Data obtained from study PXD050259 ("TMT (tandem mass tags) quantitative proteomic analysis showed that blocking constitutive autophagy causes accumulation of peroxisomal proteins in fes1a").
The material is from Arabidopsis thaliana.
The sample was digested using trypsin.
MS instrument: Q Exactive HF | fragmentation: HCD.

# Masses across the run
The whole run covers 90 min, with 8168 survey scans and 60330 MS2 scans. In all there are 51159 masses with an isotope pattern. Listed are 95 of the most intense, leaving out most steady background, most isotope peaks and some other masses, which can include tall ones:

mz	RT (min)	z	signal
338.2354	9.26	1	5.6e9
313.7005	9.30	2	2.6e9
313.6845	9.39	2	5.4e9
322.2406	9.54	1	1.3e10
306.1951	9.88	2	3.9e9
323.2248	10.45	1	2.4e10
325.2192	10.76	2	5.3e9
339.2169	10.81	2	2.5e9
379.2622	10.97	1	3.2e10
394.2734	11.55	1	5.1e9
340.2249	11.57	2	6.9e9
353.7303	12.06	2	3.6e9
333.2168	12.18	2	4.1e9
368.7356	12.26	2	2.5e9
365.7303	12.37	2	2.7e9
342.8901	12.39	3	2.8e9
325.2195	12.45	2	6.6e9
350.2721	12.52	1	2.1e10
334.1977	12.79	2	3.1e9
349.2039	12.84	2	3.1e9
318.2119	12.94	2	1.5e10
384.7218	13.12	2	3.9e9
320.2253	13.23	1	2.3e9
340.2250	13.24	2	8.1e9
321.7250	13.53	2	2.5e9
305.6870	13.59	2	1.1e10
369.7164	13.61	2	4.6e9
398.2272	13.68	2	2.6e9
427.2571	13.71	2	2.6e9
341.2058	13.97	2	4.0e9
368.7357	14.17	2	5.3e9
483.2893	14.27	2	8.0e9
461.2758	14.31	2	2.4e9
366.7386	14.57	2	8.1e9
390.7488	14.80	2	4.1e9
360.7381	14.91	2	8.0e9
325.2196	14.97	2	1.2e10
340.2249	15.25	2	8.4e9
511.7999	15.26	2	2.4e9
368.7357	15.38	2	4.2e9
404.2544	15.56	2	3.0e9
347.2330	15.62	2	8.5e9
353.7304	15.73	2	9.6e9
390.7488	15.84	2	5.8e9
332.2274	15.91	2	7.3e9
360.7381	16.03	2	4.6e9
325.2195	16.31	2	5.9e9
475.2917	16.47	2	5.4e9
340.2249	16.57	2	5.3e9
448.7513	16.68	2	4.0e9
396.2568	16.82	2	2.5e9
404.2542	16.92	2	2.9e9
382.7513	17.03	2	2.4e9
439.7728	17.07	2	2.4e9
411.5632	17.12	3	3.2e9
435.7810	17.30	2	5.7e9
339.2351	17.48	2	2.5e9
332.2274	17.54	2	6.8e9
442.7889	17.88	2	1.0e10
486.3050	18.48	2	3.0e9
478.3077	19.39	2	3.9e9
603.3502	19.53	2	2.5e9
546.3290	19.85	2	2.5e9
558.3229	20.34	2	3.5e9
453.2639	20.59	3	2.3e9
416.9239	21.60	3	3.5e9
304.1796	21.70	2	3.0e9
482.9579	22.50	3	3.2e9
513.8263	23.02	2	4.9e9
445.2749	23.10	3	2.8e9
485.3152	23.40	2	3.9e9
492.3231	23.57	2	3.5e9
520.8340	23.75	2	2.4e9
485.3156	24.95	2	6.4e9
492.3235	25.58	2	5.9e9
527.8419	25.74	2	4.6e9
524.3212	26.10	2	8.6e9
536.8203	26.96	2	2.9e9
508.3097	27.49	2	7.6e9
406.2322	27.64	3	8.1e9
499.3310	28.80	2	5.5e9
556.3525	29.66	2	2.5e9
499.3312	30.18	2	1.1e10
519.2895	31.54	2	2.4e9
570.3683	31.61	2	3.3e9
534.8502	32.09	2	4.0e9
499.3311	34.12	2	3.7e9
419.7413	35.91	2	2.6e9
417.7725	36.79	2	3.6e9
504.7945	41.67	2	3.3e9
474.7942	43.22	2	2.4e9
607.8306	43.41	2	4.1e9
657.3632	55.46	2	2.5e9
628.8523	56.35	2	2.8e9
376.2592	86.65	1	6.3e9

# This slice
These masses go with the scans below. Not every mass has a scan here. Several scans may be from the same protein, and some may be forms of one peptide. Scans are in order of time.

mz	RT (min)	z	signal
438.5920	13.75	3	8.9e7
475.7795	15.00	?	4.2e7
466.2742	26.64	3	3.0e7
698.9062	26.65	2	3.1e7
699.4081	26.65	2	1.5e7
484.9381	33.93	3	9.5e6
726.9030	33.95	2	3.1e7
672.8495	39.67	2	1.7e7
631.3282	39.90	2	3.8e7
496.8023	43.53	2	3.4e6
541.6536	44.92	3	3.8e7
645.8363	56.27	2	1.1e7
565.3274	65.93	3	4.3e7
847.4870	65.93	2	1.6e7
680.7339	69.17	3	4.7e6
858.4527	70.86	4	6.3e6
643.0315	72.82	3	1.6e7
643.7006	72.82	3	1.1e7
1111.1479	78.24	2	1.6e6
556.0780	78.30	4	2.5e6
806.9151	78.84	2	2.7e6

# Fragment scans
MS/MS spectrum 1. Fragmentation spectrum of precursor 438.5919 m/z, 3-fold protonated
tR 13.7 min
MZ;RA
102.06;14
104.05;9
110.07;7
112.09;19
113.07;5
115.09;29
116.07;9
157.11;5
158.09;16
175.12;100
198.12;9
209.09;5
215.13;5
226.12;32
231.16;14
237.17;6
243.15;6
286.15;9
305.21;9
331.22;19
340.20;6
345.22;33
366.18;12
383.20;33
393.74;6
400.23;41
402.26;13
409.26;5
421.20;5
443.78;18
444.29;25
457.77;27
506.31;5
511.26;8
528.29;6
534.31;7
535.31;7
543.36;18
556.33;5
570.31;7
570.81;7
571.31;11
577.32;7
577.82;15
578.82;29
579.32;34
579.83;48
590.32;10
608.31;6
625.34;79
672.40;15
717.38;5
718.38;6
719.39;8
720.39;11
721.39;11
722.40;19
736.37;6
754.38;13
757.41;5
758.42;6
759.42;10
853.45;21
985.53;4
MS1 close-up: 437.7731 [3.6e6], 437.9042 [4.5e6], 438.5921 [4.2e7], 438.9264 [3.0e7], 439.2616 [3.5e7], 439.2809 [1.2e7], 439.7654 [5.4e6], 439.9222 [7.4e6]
Ion assignments: 175.12 y1 +R, 400.23 y3 +PQ, 528.29 y4 +Q, 625.34 y5 +P, 754.38 y6 +E, 853.45 y7 +V, 231.16 b1++ +[TMTpro]-R, 345.22 b3++ +VE, 393.74 b4++ +P, 457.77 b5++ +Q, 157.11 y1-H2O, 158.09 y1-NH3, 286.15 y2-NH3, 383.20 y3-NH3, 511.26 y4-NH3, 608.31 y5-NH3, 736.37 y6-H2O, 543.36 b2-NH3, 672.40 b3-NH3, 198.12 PQ-CO internal, 226.12 PQ internal, 102.06 imm(E), 112.09 imm(R-NH3), 305.21 whole tag
Putative peptide: [TMTpro]-RVEPQPQR, high
Protein: Multiple organellar RNA editing factor 2, chloroplastic (MORF2, O22793)

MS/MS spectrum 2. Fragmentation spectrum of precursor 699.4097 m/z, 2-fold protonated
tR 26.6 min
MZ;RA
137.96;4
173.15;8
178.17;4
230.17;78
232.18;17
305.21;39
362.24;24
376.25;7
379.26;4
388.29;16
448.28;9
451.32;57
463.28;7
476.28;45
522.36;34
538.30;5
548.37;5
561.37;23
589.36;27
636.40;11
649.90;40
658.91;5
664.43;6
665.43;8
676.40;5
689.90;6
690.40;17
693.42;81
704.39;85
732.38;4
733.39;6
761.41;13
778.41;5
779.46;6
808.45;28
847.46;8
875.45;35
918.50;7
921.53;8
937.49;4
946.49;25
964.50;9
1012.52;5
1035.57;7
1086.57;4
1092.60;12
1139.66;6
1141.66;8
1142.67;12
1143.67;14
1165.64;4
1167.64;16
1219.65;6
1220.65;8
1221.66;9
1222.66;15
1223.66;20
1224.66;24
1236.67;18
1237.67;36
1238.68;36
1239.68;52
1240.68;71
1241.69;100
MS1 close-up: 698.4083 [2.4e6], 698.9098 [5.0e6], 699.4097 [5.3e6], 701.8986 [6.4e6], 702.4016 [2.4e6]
Ion assignments: 451.32 y1 +K[TMTpro], 522.36 y2 +A, 636.40 y3 +N, 693.42 y4 +G, 808.45 y5 +D, 921.53 y6 +I, 1035.57 y7 +N, 362.24 b1 +[TMTpro]-G, 476.28 b2 +N, 589.36 b3 +I, 704.39 b4 +D, 761.41 b5 +G, 875.45 b6 +N, 946.49 b7 +A, 676.40 y4-NH3, 448.28 a2, 561.37 a3, 847.46 a6, 918.50 a7, 689.90 prec-H2O++, 690.40 prec-NH3++, 305.21 whole tag
Putative peptide: [TMTpro]-GNIDGNAK[TMTpro] isolated at M+1, high
Protein: Probable phosphoglucomutase, cytoplasmic 1 (At1g23190, O49299)

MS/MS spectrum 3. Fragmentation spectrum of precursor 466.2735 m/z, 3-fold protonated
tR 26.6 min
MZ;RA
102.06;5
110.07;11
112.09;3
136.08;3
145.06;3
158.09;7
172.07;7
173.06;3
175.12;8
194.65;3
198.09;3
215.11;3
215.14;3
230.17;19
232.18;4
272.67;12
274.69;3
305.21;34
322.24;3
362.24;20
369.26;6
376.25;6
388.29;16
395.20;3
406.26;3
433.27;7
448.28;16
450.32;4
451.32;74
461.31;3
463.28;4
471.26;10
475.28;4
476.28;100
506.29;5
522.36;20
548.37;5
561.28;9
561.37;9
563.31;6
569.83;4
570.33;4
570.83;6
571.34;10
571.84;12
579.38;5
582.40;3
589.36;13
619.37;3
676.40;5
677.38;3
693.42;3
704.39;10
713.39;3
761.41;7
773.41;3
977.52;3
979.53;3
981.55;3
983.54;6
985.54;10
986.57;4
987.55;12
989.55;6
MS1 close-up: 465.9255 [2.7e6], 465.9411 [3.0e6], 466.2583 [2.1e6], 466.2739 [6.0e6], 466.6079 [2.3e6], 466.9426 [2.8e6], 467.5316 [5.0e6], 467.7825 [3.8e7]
Ion assignments: 451.32 y1 +K[TMTpro], 522.36 y2 +A, 693.42 y4 +GN, 362.24 b1 +[TMTpro]-G, 476.28 b2 +N, 589.36 b3 +I, 704.39 b4 +D, 761.41 b5 +G, 619.37 y3-NH3, 676.40 y4-NH3, 448.28 a2, 561.37 a3, 145.06 DG-CO internal, 172.07 GN internal, 173.06 DG internal, 305.21 whole tag
Putative peptide: [TMTpro]-GNIDGNAK[TMTpro], high
Protein: Probable phosphoglucomutase, cytoplasmic 1 (At1g23190, O49299)

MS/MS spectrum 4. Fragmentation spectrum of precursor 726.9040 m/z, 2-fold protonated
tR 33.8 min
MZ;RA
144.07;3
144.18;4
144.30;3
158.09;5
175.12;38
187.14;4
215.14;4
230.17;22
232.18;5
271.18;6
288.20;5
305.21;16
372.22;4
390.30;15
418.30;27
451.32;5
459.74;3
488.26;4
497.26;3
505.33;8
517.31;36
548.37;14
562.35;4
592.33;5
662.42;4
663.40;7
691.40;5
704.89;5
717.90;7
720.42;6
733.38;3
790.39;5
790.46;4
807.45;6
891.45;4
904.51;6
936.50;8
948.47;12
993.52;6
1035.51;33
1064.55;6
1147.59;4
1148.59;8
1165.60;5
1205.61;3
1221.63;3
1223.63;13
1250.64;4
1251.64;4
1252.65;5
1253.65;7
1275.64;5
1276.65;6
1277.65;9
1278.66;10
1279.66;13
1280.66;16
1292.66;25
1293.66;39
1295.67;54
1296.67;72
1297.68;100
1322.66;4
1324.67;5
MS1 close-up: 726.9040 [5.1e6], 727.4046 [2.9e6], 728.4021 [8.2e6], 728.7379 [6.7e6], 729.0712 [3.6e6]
Ion assignments: 175.12 y1 +R, 288.20 y2 +I, 517.31 y5 +GAT, 733.38 y7 +SE, 891.45 y9 +TG, 948.47 y10 +G, 1035.51 y11 +S, 418.30 b1 +[TMTpro]-L, 505.33 b2 +S, 562.35 b3 +G, 663.40 b4 +T, 720.42 b5 +G, 807.45 b6 +S, 936.50 b7 +E, 993.52 b8 +G, 1064.55 b9 +A, 1165.60 b10 +T, 158.09 y1-NH3, 271.18 y2-NH3, 372.22 y3-NH3, 1147.59 b10-H2O, 390.30 a1, 717.90 prec-H2O++, 305.21 whole tag
Putative peptide: [TMTpro]-LSGTGSEGATIR, high
Protein: Probable phosphoglucomutase, cytoplasmic 1 (At1g23190, O49299) (or a close relative)

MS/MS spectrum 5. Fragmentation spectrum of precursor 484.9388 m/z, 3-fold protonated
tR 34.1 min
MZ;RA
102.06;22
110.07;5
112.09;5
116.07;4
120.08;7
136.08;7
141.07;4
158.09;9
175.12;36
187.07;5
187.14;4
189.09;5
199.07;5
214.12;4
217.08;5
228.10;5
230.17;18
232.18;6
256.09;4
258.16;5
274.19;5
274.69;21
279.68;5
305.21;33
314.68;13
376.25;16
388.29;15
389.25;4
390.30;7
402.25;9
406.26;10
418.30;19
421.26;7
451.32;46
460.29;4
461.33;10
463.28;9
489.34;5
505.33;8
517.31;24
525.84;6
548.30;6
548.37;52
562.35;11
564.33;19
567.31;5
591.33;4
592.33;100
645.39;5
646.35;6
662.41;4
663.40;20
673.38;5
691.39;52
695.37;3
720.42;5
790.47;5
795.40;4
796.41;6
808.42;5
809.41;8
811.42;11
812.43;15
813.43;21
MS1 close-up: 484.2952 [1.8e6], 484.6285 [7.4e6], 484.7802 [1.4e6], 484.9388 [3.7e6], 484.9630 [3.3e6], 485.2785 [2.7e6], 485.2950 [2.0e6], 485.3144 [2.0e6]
Same neutral mass as scan 4, at another charge and at about the same time. The peaks in common include scan 4's b1, b2, b3, b4, b5, y1 and y5.
Ion assignments: 175.12 y1 +R, 389.25 y3 +TI, 460.29 y4 +A, 517.31 y5 +G, 646.35 y6 +E, 418.30 b1 +[TMTpro]-L, 505.33 b2 +S, 562.35 b3 +G, 663.40 b4 +T, 720.42 b5 +G, 158.09 y1-NH3, 645.39 b4-H2O, 390.30 a1, 102.06 imm(E), 112.09 imm(R-NH3), 305.21 whole tag
Putative peptide: [TMTpro]-LSGTGSEGATIR, high
Protein: Probable phosphoglucomutase, cytoplasmic 1 (At1g23190, O49299) (or a close relative)

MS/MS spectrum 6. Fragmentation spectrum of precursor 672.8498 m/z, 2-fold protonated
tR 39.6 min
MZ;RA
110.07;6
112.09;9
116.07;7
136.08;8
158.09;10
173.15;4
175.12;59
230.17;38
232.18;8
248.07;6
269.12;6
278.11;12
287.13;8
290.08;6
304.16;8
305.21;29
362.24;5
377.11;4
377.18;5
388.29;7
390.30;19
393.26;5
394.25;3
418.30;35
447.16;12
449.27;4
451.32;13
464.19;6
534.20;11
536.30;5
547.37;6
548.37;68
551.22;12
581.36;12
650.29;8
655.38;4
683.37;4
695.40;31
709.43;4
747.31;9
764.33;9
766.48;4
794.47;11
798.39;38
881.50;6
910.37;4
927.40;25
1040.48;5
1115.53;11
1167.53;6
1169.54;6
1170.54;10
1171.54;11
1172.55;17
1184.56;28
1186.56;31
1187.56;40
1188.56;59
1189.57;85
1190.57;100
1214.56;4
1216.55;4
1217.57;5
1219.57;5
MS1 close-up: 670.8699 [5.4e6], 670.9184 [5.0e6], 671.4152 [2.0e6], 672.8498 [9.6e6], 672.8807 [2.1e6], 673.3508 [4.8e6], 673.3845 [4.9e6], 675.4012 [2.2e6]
Ion assignments: 175.12 y1 +R, 304.16 y2 +E, 464.19 y3 +C[Carbamidomethyl], 551.22 y4 +S, 650.29 y5 +V, 764.33 y6 +N, 927.40 y7 +Y, 418.30 b1 +[TMTpro]-I, 581.36 b2 +Y, 695.40 b3 +N, 794.47 b4 +V, 881.50 b5 +S, 158.09 y1-NH3, 287.13 y2-NH3, 447.16 y3-NH3, 534.20 y4-NH3, 747.31 y6-NH3, 910.37 y7-NH3, 390.30 a1, 766.48 a4, 377.11 SC[Carbamidomethyl]E internal, 377.18 YNV internal, 112.09 imm(R-NH3), 136.08 imm(Y), 305.21 whole tag
Putative peptide: [TMTpro]-IYNVSC[Carbamidomethyl]ER, high
Protein: Multiple organellar RNA editing factor 2, chloroplastic (MORF2, O22793) (or a close relative)

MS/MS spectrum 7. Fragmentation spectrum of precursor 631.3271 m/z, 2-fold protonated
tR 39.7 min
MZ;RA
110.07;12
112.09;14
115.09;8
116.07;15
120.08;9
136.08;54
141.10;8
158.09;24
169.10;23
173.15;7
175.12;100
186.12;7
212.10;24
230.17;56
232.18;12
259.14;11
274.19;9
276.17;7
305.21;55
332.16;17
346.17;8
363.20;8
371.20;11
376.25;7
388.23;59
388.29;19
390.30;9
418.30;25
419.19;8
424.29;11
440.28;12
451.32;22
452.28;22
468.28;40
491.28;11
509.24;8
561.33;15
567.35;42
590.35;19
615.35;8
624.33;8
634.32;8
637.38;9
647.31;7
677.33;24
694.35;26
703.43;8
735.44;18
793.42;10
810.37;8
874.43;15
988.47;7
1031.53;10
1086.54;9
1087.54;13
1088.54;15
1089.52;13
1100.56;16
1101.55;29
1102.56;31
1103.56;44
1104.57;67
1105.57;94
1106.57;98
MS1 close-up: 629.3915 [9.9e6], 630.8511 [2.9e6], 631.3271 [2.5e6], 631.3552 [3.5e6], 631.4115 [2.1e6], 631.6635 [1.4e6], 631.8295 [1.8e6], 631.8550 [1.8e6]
Ion assignments: 175.12 y1 +R, 274.19 y2 +V, 388.23 y3 +N, 647.31 y6 +SGD, 810.37 y7 +Y, 452.28 b1 +[TMTpro]-F, 615.35 b2 +Y, 874.43 b5 +SGD, 988.47 b6 +N, 1087.54 b7 +V, 158.09 y1-NH3, 371.20 y3-NH3, 424.29 a1, 112.09 imm(R-NH3), 120.08 imm(F), 136.08 imm(Y), 305.21 whole tag, 1088.54 b7 13C
Putative peptide: [TMTpro]-FYSGDNVR, high
Protein: Outer envelope pore protein 24B, chloroplastic (OEP24B, Q8H0Y1)

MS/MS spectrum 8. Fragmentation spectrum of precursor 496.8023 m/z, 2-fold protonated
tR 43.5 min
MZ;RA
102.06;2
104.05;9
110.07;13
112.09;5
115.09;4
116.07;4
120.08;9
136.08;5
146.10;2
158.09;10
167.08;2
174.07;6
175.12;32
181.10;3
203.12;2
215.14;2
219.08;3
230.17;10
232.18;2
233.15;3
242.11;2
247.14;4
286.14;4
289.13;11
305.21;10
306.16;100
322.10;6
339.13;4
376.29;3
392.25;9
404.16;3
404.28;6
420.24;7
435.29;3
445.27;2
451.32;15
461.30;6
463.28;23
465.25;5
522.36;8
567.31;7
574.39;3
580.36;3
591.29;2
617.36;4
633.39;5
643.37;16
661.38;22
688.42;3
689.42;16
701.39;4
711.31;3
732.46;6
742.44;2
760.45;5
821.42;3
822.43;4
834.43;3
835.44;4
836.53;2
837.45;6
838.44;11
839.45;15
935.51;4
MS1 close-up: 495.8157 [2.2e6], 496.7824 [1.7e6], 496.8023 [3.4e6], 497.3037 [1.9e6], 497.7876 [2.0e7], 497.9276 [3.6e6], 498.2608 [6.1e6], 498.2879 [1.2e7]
Ion assignments: 233.15 y2 +IT, 392.25 b1 +[TMTpro]-S, 463.28 b2 +A, 661.38 b4 +PT, 760.45 b5 +V, 102.06 y1-H2O, 215.14 y2-H2O, 445.27 b2-H2O, 643.37 b4-H2O, 742.44 b5-H2O, 435.29 a2, 633.39 a4, 732.46 a5, 305.21 whole tag
Putative peptide: [TMTpro]-SAPTVIT, fairly high
Protein: Probable phosphoglucomutase, cytoplasmic 1 (At1g23190, O49299)

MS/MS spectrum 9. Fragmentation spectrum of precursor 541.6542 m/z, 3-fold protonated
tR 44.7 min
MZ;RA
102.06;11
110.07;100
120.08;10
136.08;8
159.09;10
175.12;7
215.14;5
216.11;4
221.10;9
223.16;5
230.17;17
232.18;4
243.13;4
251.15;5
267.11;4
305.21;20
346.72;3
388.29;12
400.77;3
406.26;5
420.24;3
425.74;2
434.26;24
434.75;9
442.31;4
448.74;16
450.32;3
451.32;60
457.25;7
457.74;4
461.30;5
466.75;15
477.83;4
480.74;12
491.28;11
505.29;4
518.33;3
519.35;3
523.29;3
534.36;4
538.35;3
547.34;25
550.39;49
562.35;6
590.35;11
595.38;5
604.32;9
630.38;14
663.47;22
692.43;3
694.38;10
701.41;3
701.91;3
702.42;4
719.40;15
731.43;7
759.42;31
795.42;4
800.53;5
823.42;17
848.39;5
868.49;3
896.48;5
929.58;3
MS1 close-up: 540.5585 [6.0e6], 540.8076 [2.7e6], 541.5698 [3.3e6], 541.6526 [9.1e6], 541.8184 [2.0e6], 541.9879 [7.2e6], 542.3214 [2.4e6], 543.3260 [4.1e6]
Ion assignments: 451.32 y1 +K[TMTpro], 550.39 y2 +V, 663.47 y3 +L, 800.53 y4 +H, 400.77 y4++, 929.58 y5 +E, 434.26 b1 +[TMTpro]-E, 547.34 b2 +L, 694.38 b3 +M[Oxidation], 823.42 b4 +E, 480.74 b5++ +H, 630.38 b3-CH4SO, 759.42 b4-CH4SO, 896.48 b5-CH4SO, 406.26 a1, 519.35 a2, 795.42 a4, 223.16 HL-CO internal, 251.15 HL internal, 267.11 EH internal, 102.06 imm(E), 110.07 imm(H), 305.21 whole tag
Putative peptide: [TMTpro]-ELM[Oxidation]EHLVK[TMTpro], high
Protein: Probable phosphoglucomutase, cytoplasmic 1 (At1g23190, O49299)

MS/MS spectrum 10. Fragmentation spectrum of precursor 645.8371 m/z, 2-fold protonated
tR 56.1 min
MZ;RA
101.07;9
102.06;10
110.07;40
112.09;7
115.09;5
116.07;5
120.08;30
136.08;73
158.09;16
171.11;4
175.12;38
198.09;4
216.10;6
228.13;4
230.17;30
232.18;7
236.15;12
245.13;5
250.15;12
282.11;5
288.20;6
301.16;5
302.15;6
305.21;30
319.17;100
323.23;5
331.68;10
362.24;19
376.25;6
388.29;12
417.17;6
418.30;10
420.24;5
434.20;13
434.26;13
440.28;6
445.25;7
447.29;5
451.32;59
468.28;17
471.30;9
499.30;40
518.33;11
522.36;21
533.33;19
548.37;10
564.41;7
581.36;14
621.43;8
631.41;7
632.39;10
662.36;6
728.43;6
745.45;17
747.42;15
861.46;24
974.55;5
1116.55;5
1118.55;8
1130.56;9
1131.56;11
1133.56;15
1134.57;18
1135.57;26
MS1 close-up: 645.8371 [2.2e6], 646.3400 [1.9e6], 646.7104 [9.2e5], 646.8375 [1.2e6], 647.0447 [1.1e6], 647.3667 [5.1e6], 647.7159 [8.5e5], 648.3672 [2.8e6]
Ion assignments: 175.12 y1 +R, 319.17 y3 +GS, 434.20 y4 +D, 468.28 b1 +[TMTpro]-Y, 581.36 b2 +L, 728.43 b3 +F, 1116.55 b7, 158.09 y1-NH3, 245.13 y2-NH3, 301.16 y3-H2O, 302.15 y3-NH3, 417.17 y4-NH3, 440.28 a1, 102.06 imm(E), 112.09 imm(R-NH3), 120.08 imm(F), 136.08 imm(Y), 305.21 whole tag
Putative peptide: [TMTpro]-YLFEDGSR, high
Protein: Probable phosphoglucomutase, cytoplasmic 1 (At1g23190, O49299) (or a close relative)
Probable second peptide in the scan: [TMTpro]-EVVDNIQSQVAK[TMTpro] [z=3] - 451.32 y1, 522.36 y2, 533.33 b2, 621.43 y3, 632.39 b3, 747.42 b4, 861.46 b5, 974.55 b6

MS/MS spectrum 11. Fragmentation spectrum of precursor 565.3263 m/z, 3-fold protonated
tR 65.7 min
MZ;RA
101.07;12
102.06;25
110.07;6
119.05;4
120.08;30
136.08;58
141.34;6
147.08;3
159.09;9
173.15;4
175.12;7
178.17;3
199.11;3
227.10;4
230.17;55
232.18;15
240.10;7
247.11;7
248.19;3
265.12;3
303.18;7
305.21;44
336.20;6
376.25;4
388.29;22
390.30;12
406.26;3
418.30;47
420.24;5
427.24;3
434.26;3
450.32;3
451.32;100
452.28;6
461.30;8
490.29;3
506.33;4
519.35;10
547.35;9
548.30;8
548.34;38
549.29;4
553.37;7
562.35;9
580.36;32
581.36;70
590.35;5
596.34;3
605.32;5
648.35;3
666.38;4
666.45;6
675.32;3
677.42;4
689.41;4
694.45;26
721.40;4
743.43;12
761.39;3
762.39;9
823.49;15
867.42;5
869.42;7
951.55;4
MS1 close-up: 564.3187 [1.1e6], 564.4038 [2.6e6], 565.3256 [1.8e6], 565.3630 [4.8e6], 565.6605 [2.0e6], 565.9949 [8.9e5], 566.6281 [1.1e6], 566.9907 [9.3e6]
Ion assignments: 451.32 y1 +K[TMTpro], 580.36 y2 +E, 743.43 y3 +Y, 418.30 b1 +[TMTpro]-L, 581.36 b2 +Y, 694.45 b3 +I, 823.49 b4 +E, 951.55 b5 +Q, 562.35 y2-H2O, 427.24 y4-H2O++, 390.30 a1, 553.37 a2, 666.45 a3, 101.07 imm(Q), 102.06 imm(E), 136.08 imm(Y), 305.21 whole tag
Putative peptide: [TMTpro]-LYIEQYEK[TMTpro], high
Protein: Probable phosphoglucomutase, cytoplasmic 1 (At1g23190, O49299) (or a close relative)

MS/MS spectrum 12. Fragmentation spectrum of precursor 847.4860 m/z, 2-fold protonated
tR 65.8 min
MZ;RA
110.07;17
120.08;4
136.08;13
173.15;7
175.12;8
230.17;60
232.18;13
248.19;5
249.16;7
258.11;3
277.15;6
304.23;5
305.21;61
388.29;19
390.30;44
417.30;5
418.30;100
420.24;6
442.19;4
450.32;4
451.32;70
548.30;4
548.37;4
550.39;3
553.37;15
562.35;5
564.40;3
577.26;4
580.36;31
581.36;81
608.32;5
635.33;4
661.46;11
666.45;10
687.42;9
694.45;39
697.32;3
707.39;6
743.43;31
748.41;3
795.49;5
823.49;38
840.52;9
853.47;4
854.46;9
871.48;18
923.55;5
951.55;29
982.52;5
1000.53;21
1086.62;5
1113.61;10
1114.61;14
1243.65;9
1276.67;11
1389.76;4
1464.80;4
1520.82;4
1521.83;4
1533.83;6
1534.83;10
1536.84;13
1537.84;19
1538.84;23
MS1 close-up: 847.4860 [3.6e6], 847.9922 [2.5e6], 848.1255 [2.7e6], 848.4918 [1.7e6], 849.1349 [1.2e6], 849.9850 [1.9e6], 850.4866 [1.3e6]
Same neutral mass as scan 11, in a different charge state and at about the same time. Shared peaks include scan 11's b1, b2, b3, b4, b5, y1, y2 and y3.
Ion assignments: 451.32 y1 +K[TMTpro], 580.36 y2 +E, 743.43 y3 +Y, 871.48 y4 +Q, 1000.53 y5 +E, 1113.61 y6 +I, 1276.67 y7 +Y, 418.30 b1 +[TMTpro]-L, 581.36 b2 +Y, 694.45 b3 +I, 823.49 b4 +E, 951.55 b5 +Q, 1114.61 b6 +Y, 1243.65 b7 +E, 562.35 y2-H2O, 853.47 y4-H2O, 854.46 y4-NH3, 982.52 y5-H2O, 548.30 y6-H2O++, 390.30 a1, 553.37 a2, 666.45 a3, 795.49 a4, 923.55 a5, 1086.62 a6, 249.16 YI-CO internal, 258.11 EQ internal, 277.15 YI internal, 136.08 imm(Y), 305.21 whole tag
Putative peptide: [TMTpro]-LYIEQYEK[TMTpro], high
Protein: Probable phosphoglucomutase, cytoplasmic 1 (At1g23190, O49299) (or a close relative)

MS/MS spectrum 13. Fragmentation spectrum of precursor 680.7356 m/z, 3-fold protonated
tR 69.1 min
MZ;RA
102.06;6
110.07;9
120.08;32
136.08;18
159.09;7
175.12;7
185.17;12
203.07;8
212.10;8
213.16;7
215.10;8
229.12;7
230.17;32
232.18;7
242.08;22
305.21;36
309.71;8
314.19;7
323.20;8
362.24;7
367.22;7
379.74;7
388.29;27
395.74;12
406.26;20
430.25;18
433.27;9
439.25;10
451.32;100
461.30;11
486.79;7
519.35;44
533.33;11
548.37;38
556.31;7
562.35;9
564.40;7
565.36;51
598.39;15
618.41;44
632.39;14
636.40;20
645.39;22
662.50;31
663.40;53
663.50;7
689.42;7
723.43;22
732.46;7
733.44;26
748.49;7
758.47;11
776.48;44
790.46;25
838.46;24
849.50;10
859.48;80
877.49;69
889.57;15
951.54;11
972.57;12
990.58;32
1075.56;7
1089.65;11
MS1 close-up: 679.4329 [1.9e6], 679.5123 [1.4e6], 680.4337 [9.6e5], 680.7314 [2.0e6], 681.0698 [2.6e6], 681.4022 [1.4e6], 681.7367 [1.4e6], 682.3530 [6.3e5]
Ion assignments: 451.32 y1 +K[TMTpro], 565.36 y2 +N, 636.40 y3 +A, 723.43 y4 +S, 838.46 y5 +D, 951.54 y6 +I, 406.26 b1 +[TMTpro]-T, 519.35 b2 +I, 618.41 b3 +V, 733.44 b4 +D, 790.46 b5 +G, 877.49 b6 +S, 990.58 b7 +L, 1089.65 b8 +V, 859.48 b6-H2O, 972.57 b7-H2O, 849.50 a6, 185.17 IV-CO internal, 203.07 DS internal, 213.16 IV internal, 215.10 VD internal, 229.12 ID internal, 305.21 whole tag
Putative peptide: [TMTpro]-TIVDGSLVIDSANK[TMTpro], high
Protein: Outer envelope pore protein 24B, chloroplastic (OEP24B, Q8H0Y1)

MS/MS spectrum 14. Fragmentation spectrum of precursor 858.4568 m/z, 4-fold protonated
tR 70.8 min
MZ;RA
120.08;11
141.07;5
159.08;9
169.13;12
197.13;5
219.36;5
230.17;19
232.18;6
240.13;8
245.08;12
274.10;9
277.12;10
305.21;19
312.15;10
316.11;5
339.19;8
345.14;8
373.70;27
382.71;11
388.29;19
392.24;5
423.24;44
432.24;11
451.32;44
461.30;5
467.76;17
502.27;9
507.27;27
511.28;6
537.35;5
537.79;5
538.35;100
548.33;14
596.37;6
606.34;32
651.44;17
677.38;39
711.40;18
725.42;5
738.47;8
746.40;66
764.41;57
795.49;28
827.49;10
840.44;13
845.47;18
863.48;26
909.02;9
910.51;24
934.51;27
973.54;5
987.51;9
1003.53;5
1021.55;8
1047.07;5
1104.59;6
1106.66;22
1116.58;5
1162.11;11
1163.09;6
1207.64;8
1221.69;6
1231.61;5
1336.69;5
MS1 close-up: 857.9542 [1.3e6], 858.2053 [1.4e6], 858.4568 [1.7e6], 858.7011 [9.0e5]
Ion assignments: 451.32 y1 +K[TMTpro], 538.35 y2 +S, 651.44 y3 +I, 738.47 y4 +S, 795.49 y5 +G, 910.51 y6 +D, 827.49 y10++, 909.02 y11++ +Y, 973.54 y12++ +E, 1047.07 y13++ +F, 392.24 b1 +[TMTpro]-S, 507.27 b2 +D, 606.34 b3 +V, 677.38 b4 +A, 764.41 b5 +S, 863.48 b6 +V, 934.51 b7 +A, 1021.55 b8 +S, 746.40 b5-H2O, 845.47 b6-H2O, 1003.53 b8-H2O, 141.07 AS-H2O internal, 159.08 AS internal, 169.13 PV-CO internal, 197.13 PV internal, 245.08 DE internal, 274.10 SAD internal, 277.12 EF internal, 312.15 DPV internal, 316.11 ADE internal, 345.14 ASAD internal, 548.33 K[TMTpro]D internal, 596.37 YK[TMTpro] internal, 711.40 YK[TMTpro]D internal, 725.42 EYK[TMTpro] internal, 840.44 EYK[TMTpro]D internal, 120.08 imm(F), 305.21 whole tag
Putative peptide: [TMTpro]-SDVASVASADEFEYK[TMTpro]DPVDGSISK[TMTpro] isolated at M+2, high
Protein: Probable phosphoglucomutase, cytoplasmic 1 (At1g23190, O49299)

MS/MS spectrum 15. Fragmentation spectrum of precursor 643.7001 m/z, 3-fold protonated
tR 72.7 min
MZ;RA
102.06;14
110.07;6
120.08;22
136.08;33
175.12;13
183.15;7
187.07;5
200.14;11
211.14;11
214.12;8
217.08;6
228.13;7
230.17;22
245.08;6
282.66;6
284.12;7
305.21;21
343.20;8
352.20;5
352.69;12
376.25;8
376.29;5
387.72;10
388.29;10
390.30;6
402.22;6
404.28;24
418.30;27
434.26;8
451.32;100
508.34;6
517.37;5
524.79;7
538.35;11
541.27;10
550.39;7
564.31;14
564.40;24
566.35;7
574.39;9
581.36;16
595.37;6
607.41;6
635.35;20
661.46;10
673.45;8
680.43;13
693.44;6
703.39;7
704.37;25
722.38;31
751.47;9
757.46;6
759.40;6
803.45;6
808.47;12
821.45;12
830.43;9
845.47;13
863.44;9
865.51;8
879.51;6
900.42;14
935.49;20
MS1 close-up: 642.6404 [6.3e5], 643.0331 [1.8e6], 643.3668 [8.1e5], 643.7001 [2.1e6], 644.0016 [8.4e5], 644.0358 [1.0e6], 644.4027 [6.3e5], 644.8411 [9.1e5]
Ion assignments: 451.32 y1 +K[TMTpro], 564.40 y2 +L, 693.44 y3 +E, 808.47 y4 +D, 879.51 y5 +A, 404.28 b1 +[TMTpro]-V, 564.31 b2 +C[Carbamidomethyl], 635.35 b3 +A, 722.38 b4 +S, 821.45 b5 +V, 935.49 b6 +N, 704.37 b4-H2O, 376.29 a1, 102.06 imm(E), 305.21 whole tag
Putative peptide: [TMTpro]-VC[Carbamidomethyl]ASVNLADELK[TMTpro] isolated at M+2, high
Protein: Outer envelope pore protein 24B, chloroplastic (OEP24B, Q8H0Y1)

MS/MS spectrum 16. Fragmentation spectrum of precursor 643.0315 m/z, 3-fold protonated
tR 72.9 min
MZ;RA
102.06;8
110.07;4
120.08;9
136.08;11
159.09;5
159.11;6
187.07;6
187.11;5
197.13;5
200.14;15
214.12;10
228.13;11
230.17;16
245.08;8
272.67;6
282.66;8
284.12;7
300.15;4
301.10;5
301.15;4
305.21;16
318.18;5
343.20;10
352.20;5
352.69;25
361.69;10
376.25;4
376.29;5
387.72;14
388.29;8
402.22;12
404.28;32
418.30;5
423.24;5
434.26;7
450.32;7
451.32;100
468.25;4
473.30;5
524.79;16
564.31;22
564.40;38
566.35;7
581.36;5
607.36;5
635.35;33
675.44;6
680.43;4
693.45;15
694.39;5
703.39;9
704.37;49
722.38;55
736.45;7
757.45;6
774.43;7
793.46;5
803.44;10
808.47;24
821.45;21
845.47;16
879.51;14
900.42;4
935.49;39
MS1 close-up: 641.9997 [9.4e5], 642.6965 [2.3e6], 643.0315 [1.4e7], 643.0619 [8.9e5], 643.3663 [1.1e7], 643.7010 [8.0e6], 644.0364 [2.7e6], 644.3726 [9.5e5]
Ion assignments: 451.32 y1 +K[TMTpro], 564.40 y2 +L, 693.45 y3 +E, 808.47 y4 +D, 879.51 y5 +A, 404.28 b1 +[TMTpro]-V, 564.31 b2 +C[Carbamidomethyl], 635.35 b3 +A, 722.38 b4 +S, 821.45 b5 +V, 935.49 b6 +N, 675.44 y3-H2O, 704.37 b4-H2O, 803.44 b5-H2O, 376.29 a1, 607.36 a3, 694.39 a4, 793.46 a5, 159.11 SV-CO internal, 187.07 AD internal, 187.11 SV internal, 200.14 NL-CO internal, 214.12 VN internal, 228.13 NL internal, 245.08 DE internal, 300.15 LAD internal, 301.15 SVN internal, 102.06 imm(E), 305.21 whole tag
Putative peptide: [TMTpro]-VC[Carbamidomethyl]ASVNLADELK[TMTpro], high
Protein: Outer envelope pore protein 24B, chloroplastic (OEP24B, Q8H0Y1)

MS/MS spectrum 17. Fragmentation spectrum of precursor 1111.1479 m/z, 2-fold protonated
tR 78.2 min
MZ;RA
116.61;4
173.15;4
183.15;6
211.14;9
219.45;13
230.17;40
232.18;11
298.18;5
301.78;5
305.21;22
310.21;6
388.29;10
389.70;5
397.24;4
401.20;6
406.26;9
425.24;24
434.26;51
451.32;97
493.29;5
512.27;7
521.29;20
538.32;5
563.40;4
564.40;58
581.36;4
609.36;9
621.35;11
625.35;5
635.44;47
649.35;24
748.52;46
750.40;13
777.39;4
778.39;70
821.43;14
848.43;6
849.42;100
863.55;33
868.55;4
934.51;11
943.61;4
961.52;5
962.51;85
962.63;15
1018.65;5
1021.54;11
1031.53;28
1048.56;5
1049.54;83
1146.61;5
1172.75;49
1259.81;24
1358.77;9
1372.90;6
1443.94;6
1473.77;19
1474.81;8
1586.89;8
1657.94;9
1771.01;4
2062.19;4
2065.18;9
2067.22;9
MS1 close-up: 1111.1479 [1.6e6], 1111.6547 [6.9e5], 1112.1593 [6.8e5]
Ion assignments: 451.32 y1 +K[TMTpro], 564.40 y2 +L, 635.44 y3 +A, 748.52 y4 +L, 863.55 y5 +D, 962.63 y6 +V, 1172.75 y8 +PL, 434.26 b1 +[TMTpro]-E, 521.29 b2 +S, 649.35 b3 +Q, 778.39 b4 +E, 849.42 b5 +A, 962.51 b6 +L, 1049.54 b7 +S, 1473.77 b11, 1031.53 b7-H2O, 406.26 a1, 493.29 a2, 621.35 a3, 750.40 a4, 821.43 a5, 934.51 a6, 1021.54 a7, 183.15 PL-CO internal, 211.14 PL internal, 298.18 LSP internal, 310.21 PLV internal, 397.24 SPLV internal, 401.20 EALS internal, 425.24 PLVD internal, 609.36 PLVDLA internal, 305.21 whole tag
Putative peptide: [TMTpro]-ESQEALSPLVDLALK[TMTpro], high
Protein: Probable phosphoglucomutase, cytoplasmic 1 (At1g23190, O49299)

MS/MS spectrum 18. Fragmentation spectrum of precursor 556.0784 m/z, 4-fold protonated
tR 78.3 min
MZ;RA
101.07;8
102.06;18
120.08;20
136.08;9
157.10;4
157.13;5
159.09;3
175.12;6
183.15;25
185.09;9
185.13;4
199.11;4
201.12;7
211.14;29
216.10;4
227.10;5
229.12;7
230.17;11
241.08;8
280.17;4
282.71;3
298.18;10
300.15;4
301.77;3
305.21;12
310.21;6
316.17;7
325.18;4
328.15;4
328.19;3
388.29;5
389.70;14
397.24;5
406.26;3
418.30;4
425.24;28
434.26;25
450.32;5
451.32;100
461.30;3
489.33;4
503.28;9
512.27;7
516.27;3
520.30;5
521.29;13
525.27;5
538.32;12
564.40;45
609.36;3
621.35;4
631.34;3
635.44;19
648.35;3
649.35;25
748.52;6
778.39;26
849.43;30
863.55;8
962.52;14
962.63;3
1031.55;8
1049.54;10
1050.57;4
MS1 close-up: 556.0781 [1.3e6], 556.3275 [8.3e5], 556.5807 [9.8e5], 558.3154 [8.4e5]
Same neutral mass as scan 17, in a different charge state and at about the same time. Recurring here: scan 17's b5, b7, y1, y2, y3, y4, y5 and y6.
Ion assignments: 451.32 y1 +K[TMTpro], 564.40 y2 +L, 282.71 y2++, 635.44 y3 +A, 748.52 y4 +L, 863.55 y5 +D, 962.63 y6 +V, 434.26 b1 +[TMTpro]-E, 521.29 b2 +S, 649.35 b3 +Q, 778.39 b4 +E, 849.43 b5 +A, 1049.54 b7 +LS, 503.28 b2-H2O, 631.34 b3-H2O, 406.26 a1, 621.35 a3, 157.10 SP-CO internal, 157.13 AL-CO internal, 183.15 PL-CO internal, 185.09 SP internal, 185.13 AL internal, 201.12 LS internal, 211.14 PL internal, 216.10 SQ internal, 229.12 DL internal, 280.17 LSP-H2O internal, 298.18 LSP internal, 300.15 DLA internal, 310.21 PLV internal, 328.19 LVD internal, 397.24 SPLV internal, 425.24 PLVD internal, 609.36 PLVDLA internal, 101.07 imm(Q), 102.06 imm(E), 305.21 whole tag
Putative peptide: [TMTpro]-ESQEALSPLVDLALK[TMTpro], high
Protein: Probable phosphoglucomutase, cytoplasmic 1 (At1g23190, O49299)

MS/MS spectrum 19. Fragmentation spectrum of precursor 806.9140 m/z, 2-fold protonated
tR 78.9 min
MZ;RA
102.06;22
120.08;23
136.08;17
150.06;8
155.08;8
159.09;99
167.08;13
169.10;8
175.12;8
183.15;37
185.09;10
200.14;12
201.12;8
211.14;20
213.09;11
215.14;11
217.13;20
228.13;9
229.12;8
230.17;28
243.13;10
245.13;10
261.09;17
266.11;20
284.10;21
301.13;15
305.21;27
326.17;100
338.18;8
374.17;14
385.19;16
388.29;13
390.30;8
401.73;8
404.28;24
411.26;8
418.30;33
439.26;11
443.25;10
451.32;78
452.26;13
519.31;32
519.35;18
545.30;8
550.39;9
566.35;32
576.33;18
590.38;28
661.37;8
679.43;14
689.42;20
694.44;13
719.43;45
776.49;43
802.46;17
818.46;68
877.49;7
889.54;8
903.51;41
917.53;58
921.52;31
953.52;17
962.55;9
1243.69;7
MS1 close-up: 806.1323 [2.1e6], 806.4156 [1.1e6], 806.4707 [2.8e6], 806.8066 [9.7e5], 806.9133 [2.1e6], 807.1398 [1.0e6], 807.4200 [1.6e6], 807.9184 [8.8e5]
Ion assignments: 150.06 y1 +M, 418.30 b1 +[TMTpro]-L, 519.35 b2 +T, 590.38 b3 +A, 719.43 b4 +E, 921.52 b6 +TT, 261.09 y2-H2O, 374.17 y3-H2O, 802.46 b5-H2O, 903.51 b6-H2O, 390.30 a1, 102.06 imm(E), 159.09 imm(W), 305.21 whole tag
Putative peptide: [TMTpro]-LTAETTWNLEM, medium
Protein: Outer envelope pore protein 24B, chloroplastic (OEP24B, Q8H0Y1), if the peptide is right

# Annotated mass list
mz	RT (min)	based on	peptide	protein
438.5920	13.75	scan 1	[TMTpro]-RVEPQPQR	MORF2
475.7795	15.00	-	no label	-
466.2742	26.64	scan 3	[TMTpro]-GNIDGNAK[TMTpro]	At1g23190
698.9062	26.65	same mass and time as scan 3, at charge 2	[TMTpro]-GNIDGNAK[TMTpro]	At1g23190
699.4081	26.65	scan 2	[TMTpro]-GNIDGNAK[TMTpro] isolated at M+1	At1g23190
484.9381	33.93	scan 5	[TMTpro]-LSGTGSEGATIR	At1g23190 (or a close relative)
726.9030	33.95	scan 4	[TMTpro]-LSGTGSEGATIR	At1g23190 (or a close relative)
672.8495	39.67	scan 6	[TMTpro]-IYNVSC[Carbamidomethyl]ER	MORF2 (or a close relative)
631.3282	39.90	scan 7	[TMTpro]-FYSGDNVR	OEP24B
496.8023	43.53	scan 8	[TMTpro]-SAPTVIT	At1g23190
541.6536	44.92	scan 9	[TMTpro]-ELM[Oxidation]EHLVK[TMTpro]	At1g23190
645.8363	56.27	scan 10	[TMTpro]-YLFEDGSR	At1g23190 (or a close relative)
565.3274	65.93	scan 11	[TMTpro]-LYIEQYEK[TMTpro]	At1g23190 (or a close relative)
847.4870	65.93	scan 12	[TMTpro]-LYIEQYEK[TMTpro]	At1g23190 (or a close relative)
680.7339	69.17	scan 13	[TMTpro]-TIVDGSLVIDSANK[TMTpro]	OEP24B
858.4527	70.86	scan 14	[TMTpro]-SDVASVASADEFEYK[TMTpro]DPVDGSISK[TMTpro] isolated at M+2	At1g23190
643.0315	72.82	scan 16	[TMTpro]-VC[Carbamidomethyl]ASVNLADELK[TMTpro]	OEP24B
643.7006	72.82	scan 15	[TMTpro]-VC[Carbamidomethyl]ASVNLADELK[TMTpro] isolated at M+2	OEP24B
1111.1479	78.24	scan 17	[TMTpro]-ESQEALSPLVDLALK[TMTpro]	At1g23190
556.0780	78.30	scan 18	[TMTpro]-ESQEALSPLVDLALK[TMTpro]	At1g23190
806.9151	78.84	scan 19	[TMTpro]-LTAETTWNLEM (uncertain)	OEP24B, if the peptide is right

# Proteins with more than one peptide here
- Scans 1 and 6: 2 peptides of Multiple organellar RNA editing factor 2, chloroplastic (MORF2, O22793). These scans cover residues 126-133 and 191-198 of its 219 residues. 1 of the peptides could also come from a close relative.
- Scans 2, 3, 4, 5, 8, 9, 10, 11, 12, 14, 17 and 18: 8 peptides of Probable phosphoglucomutase, cytoplasmic 1 (At1g23190, O49299). These scans cover residues 418-425, 460-467, 484-507, 513-520, 525-544, 552-566 and 577-583 of its 583 residues. 3 of the peptides could also come from a close relative.
- Scans 7, 13, 15 and 16: 3 peptides of Outer envelope pore protein 24B, chloroplastic (OEP24B, Q8H0Y1). These scans cover residues 98-111, 156-163 and 188-199 of its 213 residues. Scan 19 may belong here too.